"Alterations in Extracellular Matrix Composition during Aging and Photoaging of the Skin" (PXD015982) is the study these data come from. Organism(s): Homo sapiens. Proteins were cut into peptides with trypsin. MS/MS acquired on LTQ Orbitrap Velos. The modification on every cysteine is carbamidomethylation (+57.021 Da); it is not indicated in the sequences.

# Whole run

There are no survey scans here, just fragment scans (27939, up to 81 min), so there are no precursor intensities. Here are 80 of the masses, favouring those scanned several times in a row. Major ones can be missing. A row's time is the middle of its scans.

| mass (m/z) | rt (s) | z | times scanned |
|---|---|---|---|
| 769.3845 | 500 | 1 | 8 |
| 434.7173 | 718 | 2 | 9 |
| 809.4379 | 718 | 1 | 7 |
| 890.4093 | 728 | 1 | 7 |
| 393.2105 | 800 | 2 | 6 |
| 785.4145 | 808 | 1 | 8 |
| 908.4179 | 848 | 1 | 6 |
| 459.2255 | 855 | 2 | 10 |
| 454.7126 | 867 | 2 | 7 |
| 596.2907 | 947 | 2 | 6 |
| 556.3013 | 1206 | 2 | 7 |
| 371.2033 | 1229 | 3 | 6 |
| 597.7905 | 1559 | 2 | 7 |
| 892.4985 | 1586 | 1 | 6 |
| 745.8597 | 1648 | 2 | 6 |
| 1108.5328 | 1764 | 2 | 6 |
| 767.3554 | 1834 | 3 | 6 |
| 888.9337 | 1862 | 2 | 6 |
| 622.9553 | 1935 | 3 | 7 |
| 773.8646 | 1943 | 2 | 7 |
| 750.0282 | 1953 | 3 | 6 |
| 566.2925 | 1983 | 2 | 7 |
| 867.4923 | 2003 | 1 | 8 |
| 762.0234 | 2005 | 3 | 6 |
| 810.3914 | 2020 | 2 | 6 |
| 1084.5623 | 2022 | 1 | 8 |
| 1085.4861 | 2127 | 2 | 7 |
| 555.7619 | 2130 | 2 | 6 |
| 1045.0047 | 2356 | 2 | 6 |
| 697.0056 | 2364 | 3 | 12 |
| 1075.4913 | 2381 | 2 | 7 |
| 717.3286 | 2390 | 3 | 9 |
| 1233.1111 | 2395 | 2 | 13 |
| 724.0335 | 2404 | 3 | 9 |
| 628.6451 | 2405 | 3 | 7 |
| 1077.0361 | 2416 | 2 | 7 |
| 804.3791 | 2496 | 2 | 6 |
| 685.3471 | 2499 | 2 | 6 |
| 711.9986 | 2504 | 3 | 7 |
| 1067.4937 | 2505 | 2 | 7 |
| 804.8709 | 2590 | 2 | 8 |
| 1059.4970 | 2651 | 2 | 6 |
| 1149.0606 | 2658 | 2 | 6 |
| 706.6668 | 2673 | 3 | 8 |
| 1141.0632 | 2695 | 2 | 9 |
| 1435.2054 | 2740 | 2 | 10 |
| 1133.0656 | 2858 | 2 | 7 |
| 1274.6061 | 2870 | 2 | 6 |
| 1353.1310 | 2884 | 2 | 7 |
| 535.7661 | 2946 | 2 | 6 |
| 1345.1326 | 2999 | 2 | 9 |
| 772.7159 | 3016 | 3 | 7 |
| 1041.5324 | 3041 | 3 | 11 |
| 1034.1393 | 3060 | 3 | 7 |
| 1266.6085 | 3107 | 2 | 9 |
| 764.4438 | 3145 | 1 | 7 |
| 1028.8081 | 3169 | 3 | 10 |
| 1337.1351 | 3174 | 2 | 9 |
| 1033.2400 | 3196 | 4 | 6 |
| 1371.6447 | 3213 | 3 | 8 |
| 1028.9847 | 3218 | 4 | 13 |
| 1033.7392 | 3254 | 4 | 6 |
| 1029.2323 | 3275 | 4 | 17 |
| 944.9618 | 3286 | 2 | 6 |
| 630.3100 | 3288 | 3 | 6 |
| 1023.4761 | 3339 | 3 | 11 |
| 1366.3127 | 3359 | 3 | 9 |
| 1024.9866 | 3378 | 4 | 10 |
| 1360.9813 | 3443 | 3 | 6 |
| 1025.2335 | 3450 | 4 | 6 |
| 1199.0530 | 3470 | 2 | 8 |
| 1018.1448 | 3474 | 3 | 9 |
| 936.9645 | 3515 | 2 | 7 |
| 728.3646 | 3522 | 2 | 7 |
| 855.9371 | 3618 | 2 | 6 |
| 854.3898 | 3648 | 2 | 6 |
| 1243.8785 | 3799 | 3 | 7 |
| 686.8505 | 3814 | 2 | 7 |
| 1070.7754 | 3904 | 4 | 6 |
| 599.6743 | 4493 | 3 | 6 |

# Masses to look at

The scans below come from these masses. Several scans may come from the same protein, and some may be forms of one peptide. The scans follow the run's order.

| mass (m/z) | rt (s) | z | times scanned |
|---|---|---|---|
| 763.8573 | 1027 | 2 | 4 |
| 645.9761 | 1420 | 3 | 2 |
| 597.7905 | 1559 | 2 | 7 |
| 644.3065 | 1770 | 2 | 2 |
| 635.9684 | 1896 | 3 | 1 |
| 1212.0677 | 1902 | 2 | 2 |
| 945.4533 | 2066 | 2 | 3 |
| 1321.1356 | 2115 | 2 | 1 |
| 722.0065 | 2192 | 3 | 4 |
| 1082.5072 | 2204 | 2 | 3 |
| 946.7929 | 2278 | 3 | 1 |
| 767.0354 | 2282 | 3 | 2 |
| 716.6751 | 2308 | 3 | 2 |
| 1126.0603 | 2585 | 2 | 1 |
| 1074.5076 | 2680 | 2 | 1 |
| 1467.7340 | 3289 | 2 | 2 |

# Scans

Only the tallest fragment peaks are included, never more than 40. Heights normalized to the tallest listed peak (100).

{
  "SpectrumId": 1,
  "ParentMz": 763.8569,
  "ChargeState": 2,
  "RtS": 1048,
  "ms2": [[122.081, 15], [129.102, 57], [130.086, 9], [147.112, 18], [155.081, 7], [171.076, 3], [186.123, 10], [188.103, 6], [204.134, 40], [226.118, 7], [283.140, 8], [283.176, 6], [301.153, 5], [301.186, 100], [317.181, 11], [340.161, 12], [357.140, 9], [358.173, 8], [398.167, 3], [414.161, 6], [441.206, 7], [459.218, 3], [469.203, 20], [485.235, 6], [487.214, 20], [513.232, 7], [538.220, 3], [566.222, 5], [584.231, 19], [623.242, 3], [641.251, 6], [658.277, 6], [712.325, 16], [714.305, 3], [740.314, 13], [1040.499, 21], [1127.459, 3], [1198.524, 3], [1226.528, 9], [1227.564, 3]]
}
Best match: GDKGEP(ox)GGP(ox)GADGVPGK, probability 0.70
Protein: Collagen alpha-1(III) chain (COL3A1, P02461), if the peptide is right
Peak labels: 147.112 y1, 204.134 y2, 301.186 y3, 1040.499 y12, 301.153 b3, 358.173 b4, 487.214 b5, 714.305 b8, 1127.459 b13, 1226.528 b14, 129.102 y1-H2O, 130.086 y1-NH3, 186.123 y2-H2O, 283.176 y3-H2O, 283.140 b3-H2O, 340.161 b4-H2O, 469.203 b5-H2O, 459.218 a5, 155.081 int PG, 171.076 int P(ox)G, 357.140 int GEP(ox)G, 398.167 int P(ox)GGP(ox)G, 414.161 int P(ox)GADG, 513.232 int P(ox)GADGV

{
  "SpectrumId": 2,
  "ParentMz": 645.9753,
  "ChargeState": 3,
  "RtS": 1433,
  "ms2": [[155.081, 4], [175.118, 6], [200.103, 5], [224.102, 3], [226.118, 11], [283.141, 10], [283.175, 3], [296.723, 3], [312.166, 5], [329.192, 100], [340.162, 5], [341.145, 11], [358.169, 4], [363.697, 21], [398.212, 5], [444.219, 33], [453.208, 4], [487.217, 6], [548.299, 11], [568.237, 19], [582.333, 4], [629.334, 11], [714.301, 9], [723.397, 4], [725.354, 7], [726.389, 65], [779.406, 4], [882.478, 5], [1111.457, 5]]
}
Best match: GDKGEP(ox)GGPGADGVPGKDGPR, probability 0.65
Protein: Collagen alpha-1(III) chain (COL3A1, P02461), if the peptide is right
Peak labels: 175.118 y1, 329.192 y3, 444.219 y4, 629.334 y6, 726.389 y7, 363.697 y7^2+, 882.478 y9, 725.354 y16^2+, 358.169 b4, 487.217 b5, 714.301 b8, 1111.457 b13, 312.166 y3-NH3, 283.141 b3-H2O, 340.162 b4-H2O, 341.145 b4-NH3, 155.081 int GP, 226.118 int PGA, 283.175 int PGK, 453.208 int P(ox)GGPGA

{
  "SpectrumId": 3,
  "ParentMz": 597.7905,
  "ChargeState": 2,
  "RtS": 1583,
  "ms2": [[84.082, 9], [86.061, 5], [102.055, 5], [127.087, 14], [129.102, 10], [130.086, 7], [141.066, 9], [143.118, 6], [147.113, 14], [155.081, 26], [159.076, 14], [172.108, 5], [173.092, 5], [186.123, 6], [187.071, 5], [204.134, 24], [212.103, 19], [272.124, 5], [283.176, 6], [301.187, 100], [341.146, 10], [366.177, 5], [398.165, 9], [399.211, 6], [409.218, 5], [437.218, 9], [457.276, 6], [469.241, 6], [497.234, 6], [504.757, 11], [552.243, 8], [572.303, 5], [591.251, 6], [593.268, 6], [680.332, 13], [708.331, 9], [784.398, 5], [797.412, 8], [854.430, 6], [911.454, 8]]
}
Best match: GEPGGPGADGVPGK, probability 0.99
Protein: Collagen alpha-1(III) chain (COL3A1, P02461)
Peak labels: 147.113 y1, 204.134 y2, 301.187 y3, 457.276 y5, 572.303 y6, 797.412 y9, 399.211 y9^2+, 854.430 y10, 911.454 y11, 504.757 y12^2+, 187.071 b2, 341.146 b4, 398.165 b5, 552.243 b7, 129.102 y1-H2O, 130.086 y1-NH3, 186.123 y2-H2O, 283.176 y3-H2O, 159.076 a2, 127.087 int PG-CO, 155.081 int PG, 212.103 int PGG, 272.124 int DGV, 366.177 int PGGPG, 497.234 int PGADGV, 84.082 K-NH3 immonium, 102.055 E immonium

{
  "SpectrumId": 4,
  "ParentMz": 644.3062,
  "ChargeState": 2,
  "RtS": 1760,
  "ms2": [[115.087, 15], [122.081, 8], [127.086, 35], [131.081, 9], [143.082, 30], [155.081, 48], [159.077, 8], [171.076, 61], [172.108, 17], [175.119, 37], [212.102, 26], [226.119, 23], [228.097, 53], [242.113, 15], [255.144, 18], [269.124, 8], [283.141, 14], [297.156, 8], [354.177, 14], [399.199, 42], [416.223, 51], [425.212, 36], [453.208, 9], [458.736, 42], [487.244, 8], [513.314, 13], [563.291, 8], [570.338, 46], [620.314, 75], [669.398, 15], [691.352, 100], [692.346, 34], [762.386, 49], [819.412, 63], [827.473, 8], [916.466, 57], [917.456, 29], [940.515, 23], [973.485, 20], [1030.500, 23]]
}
Best match: GSP(ox)GGPGAAGFP(ox)GAR, probability 0.70
Protein: Collagen alpha-1(III) chain (COL3A1, P02461), if the peptide is right
Peak labels: 175.119 y1, 416.223 y4, 563.291 y5, 620.314 y6, 691.352 y7, 762.386 y8, 819.412 y9, 916.466 y10, 458.736 y10^2+, 973.485 y11, 487.244 y11^2+, 1030.500 y12, 399.199 y4-NH3, 115.087 int AA-CO, 127.086 int GP-CO, 143.082 int AA, 155.081 int GP, 171.076 int P(ox)G, 212.102 int GGP, 226.119 int PGA, 228.097 int P(ox)GG, 242.113 int P(ox)GA, 269.124 int GGPG, 283.141 int GPGA, 297.156 int PGAA, 354.177 int PGAAG, 453.208 int P(ox)GGPGA

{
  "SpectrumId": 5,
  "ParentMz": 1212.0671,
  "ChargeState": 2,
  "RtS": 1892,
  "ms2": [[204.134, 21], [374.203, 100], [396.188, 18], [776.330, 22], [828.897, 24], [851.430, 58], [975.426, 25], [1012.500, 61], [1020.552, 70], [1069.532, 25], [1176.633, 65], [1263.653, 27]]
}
Best match: GEP(ox)GPQGHAGAQGPPGPP(ox)GINGSP(ox)GGK, probability 0.35
Protein: Collagen alpha-1(III) chain (COL3A1, P02461), if the peptide is right
Peak labels: 204.134 y2, 374.203 y4, 1012.500 y11, 1069.532 y12, 776.330 b8, 975.426 b11, 396.188 int P(ox)GPQ

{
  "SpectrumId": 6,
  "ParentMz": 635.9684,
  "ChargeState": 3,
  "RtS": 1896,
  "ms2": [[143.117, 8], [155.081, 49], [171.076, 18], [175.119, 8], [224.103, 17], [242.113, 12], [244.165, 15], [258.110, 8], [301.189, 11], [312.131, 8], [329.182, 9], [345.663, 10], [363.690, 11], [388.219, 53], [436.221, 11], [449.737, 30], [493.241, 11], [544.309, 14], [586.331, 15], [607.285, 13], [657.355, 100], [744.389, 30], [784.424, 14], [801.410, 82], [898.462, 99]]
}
Best match: DGPP(ox)GPAGNTGAPGSP(ox)GVSGPK, probability 0.35
Protein: Collagen alpha-1(III) chain (COL3A1, P02461), if the peptide is right
Peak labels: 244.165 y2, 301.189 y3, 388.219 y4, 544.309 y6, 657.355 y7, 329.182 y7^2+, 744.389 y8, 801.410 y9, 898.462 y10, 449.737 y10^2+, 363.690 y8-H2O^2+, 242.113 a3, 155.081 int GP, 171.076 int P(ox)G, 258.110 int GSP(ox), 436.221 int PP(ox)GPA, 493.241 int PP(ox)GPAG

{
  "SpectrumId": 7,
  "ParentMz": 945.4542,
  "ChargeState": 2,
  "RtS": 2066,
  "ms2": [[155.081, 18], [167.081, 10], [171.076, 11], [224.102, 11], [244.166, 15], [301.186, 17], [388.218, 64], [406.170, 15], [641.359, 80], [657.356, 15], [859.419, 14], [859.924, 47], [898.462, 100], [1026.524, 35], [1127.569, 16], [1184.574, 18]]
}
Best match: DGPPGPAGNTGAP(ox)GSPGVSGPK, probability 0.25; else DGPPGPAGNTGAPGSP(ox)GVSGPK, probability 0.10
Protein: Collagen alpha-1(III) chain (COL3A1, P02461), if the peptide is right
Peak labels, assuming the first: 244.166 y2, 301.186 y3, 388.218 y4, 641.359 y7, 898.462 y10, 1026.524 y12, 1127.569 y13, 859.419 y20^2+, 406.170 b5-H2O, 155.081 int GP, 171.076 int P(ox)G

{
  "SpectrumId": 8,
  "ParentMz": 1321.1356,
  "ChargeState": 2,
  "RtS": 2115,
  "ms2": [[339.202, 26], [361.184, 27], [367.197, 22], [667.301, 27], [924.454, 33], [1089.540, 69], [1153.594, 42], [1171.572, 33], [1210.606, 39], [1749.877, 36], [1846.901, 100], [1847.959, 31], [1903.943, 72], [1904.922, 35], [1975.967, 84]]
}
Best match: GEGGPP(ox)GVAGPP(ox)GGSGPAGP(ox)P(ox)GPQGVKGER, probability 0.15; else GEGGPP(ox)GVAGPP(ox)GGSGPAGPP(ox)GP(ox)QGVKGER, probability 0.15
Protein: Collagen alpha-1(III) chain (COL3A1, P02461), if the peptide is right
Peak labels, assuming the first: 361.184 y3, 1153.594 y11, 1210.606 y12, 1749.877 y19, 1846.901 y20, 1903.943 y21, 667.301 b8, 367.197 int PP(ox)GV

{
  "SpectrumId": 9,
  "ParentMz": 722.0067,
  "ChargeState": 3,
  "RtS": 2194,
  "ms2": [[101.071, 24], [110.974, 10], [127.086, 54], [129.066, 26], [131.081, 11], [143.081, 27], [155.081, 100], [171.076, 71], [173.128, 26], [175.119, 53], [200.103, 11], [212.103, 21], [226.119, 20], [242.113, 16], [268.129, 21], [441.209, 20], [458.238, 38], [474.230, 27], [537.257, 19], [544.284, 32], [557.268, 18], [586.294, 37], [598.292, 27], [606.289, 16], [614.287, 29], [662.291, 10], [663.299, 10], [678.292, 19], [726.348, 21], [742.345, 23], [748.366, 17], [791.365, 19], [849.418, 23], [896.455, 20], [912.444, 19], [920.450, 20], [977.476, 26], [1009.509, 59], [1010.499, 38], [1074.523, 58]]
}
Best match: GAAGPP(ox)GPP(ox)GAAGTP(ox)GLQGM(ox)PGER, probability 0.20; else GAAGPP(ox)GPP(ox)GAAGTP(ox)GLQGMP(ox)GER, probability 0.10
Protein: Collagen alpha-1(III) chain (COL3A1, P02461), if the peptide is right
Peak labels, assuming the first: 175.119 y1, 458.238 y4, 662.291 y6, 537.257 y10^2+, 129.066 b2, 200.103 b3, 791.365 b10, 441.209 y4-NH3, 598.292 y6-CH4SO, 726.348 y7-CH4SO, 896.455 y9-CH4SO, 1009.509 y10-CH4SO, 101.071 a2

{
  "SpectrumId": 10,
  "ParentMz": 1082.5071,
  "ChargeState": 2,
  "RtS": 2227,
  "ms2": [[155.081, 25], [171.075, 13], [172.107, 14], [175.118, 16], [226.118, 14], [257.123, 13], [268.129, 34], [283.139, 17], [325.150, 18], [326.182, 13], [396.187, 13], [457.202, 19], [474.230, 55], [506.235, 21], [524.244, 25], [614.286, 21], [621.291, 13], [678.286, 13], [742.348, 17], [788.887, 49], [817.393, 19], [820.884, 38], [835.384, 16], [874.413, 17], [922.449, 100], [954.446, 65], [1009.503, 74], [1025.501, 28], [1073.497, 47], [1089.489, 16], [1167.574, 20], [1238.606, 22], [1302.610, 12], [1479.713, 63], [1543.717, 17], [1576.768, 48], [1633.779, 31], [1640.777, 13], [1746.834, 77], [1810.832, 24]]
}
Best match: GAAGPP(ox)GPP(ox)GAAGTPGLQGM(ox)P(ox)GER, probability 0.35
Protein: Collagen alpha-1(III) chain (COL3A1, P02461), if the peptide is right
Peak labels: 175.118 y1, 474.230 y4, 678.286 y6, 1073.497 y10, 1302.610 y13, 1543.717 y16, 1640.777 y17, 820.884 y17^2+, 1810.832 y19, 954.446 y20^2+, 257.123 b4, 524.244 b7, 621.291 b8, 457.202 y4-NH3, 614.286 y6-CH4SO, 742.348 y7-CH4SO, 1009.503 y10-CH4SO, 1167.574 y12-CH4SO, 1238.606 y13-CH4SO, 1479.713 y16-CH4SO, 1576.768 y17-CH4SO, 788.887 y17-CH4SO^2+, 1633.779 y18-CH4SO, 1746.834 y19-CH4SO, 922.449 y20-CH4SO^2+, 506.235 b7-H2O, 172.107 a3, 226.118 int AGP, 268.129 int GPP(ox), 325.150 int GPP(ox)G

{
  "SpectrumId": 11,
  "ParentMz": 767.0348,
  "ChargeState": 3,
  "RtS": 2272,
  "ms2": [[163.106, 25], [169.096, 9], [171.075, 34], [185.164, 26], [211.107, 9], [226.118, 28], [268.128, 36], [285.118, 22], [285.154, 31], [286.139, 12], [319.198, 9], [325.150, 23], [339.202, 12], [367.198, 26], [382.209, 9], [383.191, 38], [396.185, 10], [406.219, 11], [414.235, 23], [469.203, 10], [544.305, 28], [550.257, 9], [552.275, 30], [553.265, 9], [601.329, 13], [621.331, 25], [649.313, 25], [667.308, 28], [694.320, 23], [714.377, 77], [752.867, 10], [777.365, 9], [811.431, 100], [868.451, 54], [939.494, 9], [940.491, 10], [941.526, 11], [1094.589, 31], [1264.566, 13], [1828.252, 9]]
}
Best match: no peptide assigned

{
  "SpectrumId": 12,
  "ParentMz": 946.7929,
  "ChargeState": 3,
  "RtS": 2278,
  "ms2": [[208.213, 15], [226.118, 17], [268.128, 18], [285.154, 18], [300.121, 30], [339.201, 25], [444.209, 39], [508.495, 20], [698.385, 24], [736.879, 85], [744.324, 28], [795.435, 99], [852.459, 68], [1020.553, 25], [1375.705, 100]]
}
Best match: GAP(ox)GEKGEGGP(ox)P(ox)GVAGPPGGSGPAGPP(ox)GPQGVK, probability 0.25; else GAP(ox)GEKGEGGPP(ox)GVAGPP(ox)GGSGPAGPP(ox)GPQGVK, probability 0.05
Protein: Collagen alpha-1(III) chain (COL3A1, P02461), if the peptide is right
Peak labels, assuming the first: 698.385 y7, 795.435 y8, 852.459 y9, 1020.553 y11, 1375.705 y16, 736.879 y17^2+, 226.118 int PQ, 268.128 int GPP(ox), 285.154 int QGV, 300.121 int P(ox)GE, 444.209 int EKGE

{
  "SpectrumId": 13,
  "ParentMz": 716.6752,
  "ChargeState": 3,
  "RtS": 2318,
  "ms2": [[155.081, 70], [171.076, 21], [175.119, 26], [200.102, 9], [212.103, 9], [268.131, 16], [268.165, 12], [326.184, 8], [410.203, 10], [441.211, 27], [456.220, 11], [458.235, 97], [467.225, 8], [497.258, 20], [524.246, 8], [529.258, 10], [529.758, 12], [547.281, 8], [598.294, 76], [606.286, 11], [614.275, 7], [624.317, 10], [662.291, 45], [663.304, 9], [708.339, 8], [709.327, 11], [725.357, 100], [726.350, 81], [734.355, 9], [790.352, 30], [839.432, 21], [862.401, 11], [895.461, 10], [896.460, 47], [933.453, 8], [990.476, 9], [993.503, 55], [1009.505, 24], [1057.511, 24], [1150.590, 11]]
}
Best match: GAAGPP(ox)GPP(ox)GAAGTPGLQGM(ox)PGER, probability 0.65
Protein: Collagen alpha-1(III) chain (COL3A1, P02461), if the peptide is right
Peak labels: 175.119 y1, 458.235 y4, 662.291 y6, 790.352 y7, 1057.511 y10, 529.258 y10^2+, 200.102 b3, 467.225 b6, 524.246 b7, 862.401 b11, 441.211 y4-NH3, 598.294 y6-CH4SO, 726.350 y7-CH4SO, 839.432 y8-CH4SO, 896.460 y9-CH4SO, 993.503 y10-CH4SO, 497.258 y10-CH4SO^2+, 268.131 int GPP(ox), 268.165 int PGL, 410.203 int PP(ox)GAA, 529.758 y10^2+ iso1

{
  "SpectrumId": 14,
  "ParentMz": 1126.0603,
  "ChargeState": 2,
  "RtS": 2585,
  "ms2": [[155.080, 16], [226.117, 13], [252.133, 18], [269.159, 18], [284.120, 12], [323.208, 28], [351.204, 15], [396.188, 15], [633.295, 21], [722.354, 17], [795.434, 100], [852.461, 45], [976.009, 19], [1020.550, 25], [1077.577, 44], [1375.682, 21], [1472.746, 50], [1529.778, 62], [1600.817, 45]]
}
Best match: GEGGPPGVAGPPGGSGPAGPP(ox)GPQGVK, probability 0.35
Protein: Collagen alpha-1(III) chain (COL3A1, P02461), if the peptide is right
Peak labels: 795.434 y8, 852.461 y9, 1020.550 y11, 1077.577 y12, 1375.682 y16, 1472.746 y17, 1529.778 y18, 1600.817 y19, 976.009 y23^2+, 722.354 b9, 633.295 b8-H2O, 155.080 int GP, 252.133 int GPP, 351.204 int PPGV, 396.188 int P(ox)GPQ

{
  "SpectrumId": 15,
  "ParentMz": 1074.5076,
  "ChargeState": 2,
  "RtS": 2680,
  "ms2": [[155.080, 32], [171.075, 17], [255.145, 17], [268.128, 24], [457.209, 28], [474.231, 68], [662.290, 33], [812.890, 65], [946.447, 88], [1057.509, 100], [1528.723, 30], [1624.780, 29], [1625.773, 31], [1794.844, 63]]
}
Best match: GAAGPP(ox)GPP(ox)GAAGTPGLQGMP(ox)GER, probability 0.35
Protein: Collagen alpha-1(III) chain (COL3A1, P02461), if the peptide is right
Peak labels: 474.231 y4, 662.290 y6, 1057.509 y10, 1624.780 y17, 812.890 y17^2+, 1794.844 y19, 946.447 y20^2+, 457.209 y4-NH3, 155.080 int GP, 171.075 int P(ox)G, 268.128 int GPP(ox), 1625.773 y17 iso1

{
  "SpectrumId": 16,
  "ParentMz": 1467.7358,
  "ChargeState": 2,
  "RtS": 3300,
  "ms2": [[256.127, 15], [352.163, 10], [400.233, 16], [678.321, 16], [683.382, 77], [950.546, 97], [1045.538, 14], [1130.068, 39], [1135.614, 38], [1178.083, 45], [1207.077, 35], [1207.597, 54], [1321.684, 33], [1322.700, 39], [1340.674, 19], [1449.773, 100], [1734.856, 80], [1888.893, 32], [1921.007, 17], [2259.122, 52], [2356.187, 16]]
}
Best match: GPTGPIGPP(ox)GPAGQP(ox)GDKGEGGAPGLP(ox)GIAGPR, probability 0.35
Protein: Collagen alpha-1(III) chain (COL3A1, P02461), if the peptide is right
Peak labels: 400.233 y4, 683.382 y7, 950.546 y10, 1135.614 y13, 1321.684 y15, 1449.773 y16, 1734.856 y19, 1178.083 y26^2+, 256.127 b3

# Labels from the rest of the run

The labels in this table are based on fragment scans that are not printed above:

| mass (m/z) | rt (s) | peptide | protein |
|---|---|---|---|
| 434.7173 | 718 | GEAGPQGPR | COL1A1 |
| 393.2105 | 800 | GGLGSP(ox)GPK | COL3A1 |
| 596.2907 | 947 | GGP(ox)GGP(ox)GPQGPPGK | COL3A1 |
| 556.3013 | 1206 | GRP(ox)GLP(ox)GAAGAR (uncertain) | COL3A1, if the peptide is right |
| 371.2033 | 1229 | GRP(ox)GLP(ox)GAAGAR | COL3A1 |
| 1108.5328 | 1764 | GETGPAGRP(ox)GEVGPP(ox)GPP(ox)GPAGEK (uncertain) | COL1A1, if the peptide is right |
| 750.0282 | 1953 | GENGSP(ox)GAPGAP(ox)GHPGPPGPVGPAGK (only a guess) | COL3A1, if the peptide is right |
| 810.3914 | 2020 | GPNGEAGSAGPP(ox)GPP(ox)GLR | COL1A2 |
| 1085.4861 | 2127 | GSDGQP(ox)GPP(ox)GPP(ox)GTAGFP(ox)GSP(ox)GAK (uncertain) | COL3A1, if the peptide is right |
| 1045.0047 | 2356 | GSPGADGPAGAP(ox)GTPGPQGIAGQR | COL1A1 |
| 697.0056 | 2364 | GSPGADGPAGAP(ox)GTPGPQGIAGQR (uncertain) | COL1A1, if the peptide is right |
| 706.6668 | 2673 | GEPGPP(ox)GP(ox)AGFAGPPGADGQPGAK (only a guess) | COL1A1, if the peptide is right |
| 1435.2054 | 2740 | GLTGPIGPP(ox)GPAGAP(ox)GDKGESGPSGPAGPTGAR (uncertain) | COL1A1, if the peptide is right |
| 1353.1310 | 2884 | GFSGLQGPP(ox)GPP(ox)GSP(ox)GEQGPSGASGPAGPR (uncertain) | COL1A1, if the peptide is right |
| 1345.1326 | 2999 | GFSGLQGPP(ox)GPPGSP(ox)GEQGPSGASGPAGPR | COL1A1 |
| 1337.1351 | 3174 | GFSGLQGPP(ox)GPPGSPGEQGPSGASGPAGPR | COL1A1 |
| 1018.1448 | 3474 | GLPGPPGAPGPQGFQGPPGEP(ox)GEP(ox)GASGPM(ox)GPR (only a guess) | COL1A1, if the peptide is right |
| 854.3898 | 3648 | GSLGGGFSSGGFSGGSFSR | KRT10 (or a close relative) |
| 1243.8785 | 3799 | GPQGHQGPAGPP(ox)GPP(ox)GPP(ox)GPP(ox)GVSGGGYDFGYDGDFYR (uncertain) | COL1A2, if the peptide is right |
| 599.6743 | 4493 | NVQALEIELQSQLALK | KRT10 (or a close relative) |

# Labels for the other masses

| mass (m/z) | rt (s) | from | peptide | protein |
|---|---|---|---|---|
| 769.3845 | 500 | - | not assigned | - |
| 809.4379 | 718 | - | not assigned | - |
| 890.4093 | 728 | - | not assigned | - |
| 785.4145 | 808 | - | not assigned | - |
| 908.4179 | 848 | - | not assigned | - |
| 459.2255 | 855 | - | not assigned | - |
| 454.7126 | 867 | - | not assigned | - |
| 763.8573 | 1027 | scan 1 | GDKGEP(ox)GGP(ox)GADGVPGK (uncertain) | COL3A1, if the peptide is right |
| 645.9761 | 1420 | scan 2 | GDKGEP(ox)GGPGADGVPGKDGPR (uncertain) | COL3A1, if the peptide is right |
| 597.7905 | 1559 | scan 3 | GEPGGPGADGVPGK | COL3A1 |
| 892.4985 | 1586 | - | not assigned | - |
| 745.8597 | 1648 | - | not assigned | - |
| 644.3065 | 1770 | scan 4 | GSP(ox)GGPGAAGFP(ox)GAR (uncertain) | COL3A1, if the peptide is right |
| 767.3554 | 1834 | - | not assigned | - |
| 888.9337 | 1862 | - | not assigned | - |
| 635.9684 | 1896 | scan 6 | DGPP(ox)GPAGNTGAPGSP(ox)GVSGPK (only a guess) | COL3A1, if the peptide is right |
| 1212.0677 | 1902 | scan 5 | GEP(ox)GPQGHAGAQGPPGPP(ox)GINGSP(ox)GGK (only a guess) | COL3A1, if the peptide is right |
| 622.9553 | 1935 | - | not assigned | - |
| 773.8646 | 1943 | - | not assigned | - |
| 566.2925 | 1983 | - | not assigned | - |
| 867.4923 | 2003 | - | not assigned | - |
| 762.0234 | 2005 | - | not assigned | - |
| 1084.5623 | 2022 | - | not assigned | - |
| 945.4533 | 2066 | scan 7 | DGPPGPAGNTGAP(ox)GSPGVSGPK (only a guess) | COL3A1, if the peptide is right |
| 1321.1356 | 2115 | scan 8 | GEGGPP(ox)GVAGPP(ox)GGSGPAGP(ox)P(ox)GPQGVKGER (only a guess) | COL3A1, if the peptide is right |
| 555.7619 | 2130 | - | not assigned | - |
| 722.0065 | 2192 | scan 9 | GAAGPP(ox)GPP(ox)GAAGTP(ox)GLQGM(ox)PGER (only a guess) | COL3A1, if the peptide is right |
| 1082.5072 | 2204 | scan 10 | GAAGPP(ox)GPP(ox)GAAGTPGLQGM(ox)P(ox)GER (only a guess) | COL3A1, if the peptide is right |
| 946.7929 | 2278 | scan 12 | GAP(ox)GEKGEGGP(ox)P(ox)GVAGPPGGSGPAGPP(ox)GPQGVK (only a guess) | COL3A1, if the peptide is right |
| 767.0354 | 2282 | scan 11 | not assigned | - |
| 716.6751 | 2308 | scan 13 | GAAGPP(ox)GPP(ox)GAAGTPGLQGM(ox)PGER (uncertain) | COL3A1, if the peptide is right |
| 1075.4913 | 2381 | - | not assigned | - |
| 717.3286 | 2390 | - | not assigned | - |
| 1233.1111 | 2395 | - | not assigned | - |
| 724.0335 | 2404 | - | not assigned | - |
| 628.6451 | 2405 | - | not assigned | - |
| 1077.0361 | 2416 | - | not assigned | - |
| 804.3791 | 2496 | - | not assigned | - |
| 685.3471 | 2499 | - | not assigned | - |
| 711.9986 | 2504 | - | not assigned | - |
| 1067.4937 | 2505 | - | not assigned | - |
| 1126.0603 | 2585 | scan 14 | GEGGPPGVAGPPGGSGPAGPP(ox)GPQGVK (only a guess) | COL3A1, if the peptide is right |
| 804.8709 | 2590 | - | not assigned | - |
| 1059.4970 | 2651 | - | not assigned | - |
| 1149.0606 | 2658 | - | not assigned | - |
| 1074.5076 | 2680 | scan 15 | GAAGPP(ox)GPP(ox)GAAGTPGLQGMP(ox)GER (only a guess) | COL3A1, if the peptide is right |
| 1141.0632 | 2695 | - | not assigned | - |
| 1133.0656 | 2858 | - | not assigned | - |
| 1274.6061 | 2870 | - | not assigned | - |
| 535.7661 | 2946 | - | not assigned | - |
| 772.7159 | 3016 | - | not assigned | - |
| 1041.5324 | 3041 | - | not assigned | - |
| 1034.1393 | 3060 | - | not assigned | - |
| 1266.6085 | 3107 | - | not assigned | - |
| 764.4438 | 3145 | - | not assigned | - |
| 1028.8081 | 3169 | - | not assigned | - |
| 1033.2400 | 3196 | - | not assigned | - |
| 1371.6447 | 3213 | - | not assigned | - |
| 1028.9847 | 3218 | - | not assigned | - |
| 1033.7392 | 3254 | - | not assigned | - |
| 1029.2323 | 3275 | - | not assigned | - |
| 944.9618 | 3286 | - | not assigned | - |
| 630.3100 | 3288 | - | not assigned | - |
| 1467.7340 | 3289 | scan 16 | GPTGPIGPP(ox)GPAGQP(ox)GDKGEGGAPGLP(ox)GIAGPR (only a guess) | COL3A1, if the peptide is right |
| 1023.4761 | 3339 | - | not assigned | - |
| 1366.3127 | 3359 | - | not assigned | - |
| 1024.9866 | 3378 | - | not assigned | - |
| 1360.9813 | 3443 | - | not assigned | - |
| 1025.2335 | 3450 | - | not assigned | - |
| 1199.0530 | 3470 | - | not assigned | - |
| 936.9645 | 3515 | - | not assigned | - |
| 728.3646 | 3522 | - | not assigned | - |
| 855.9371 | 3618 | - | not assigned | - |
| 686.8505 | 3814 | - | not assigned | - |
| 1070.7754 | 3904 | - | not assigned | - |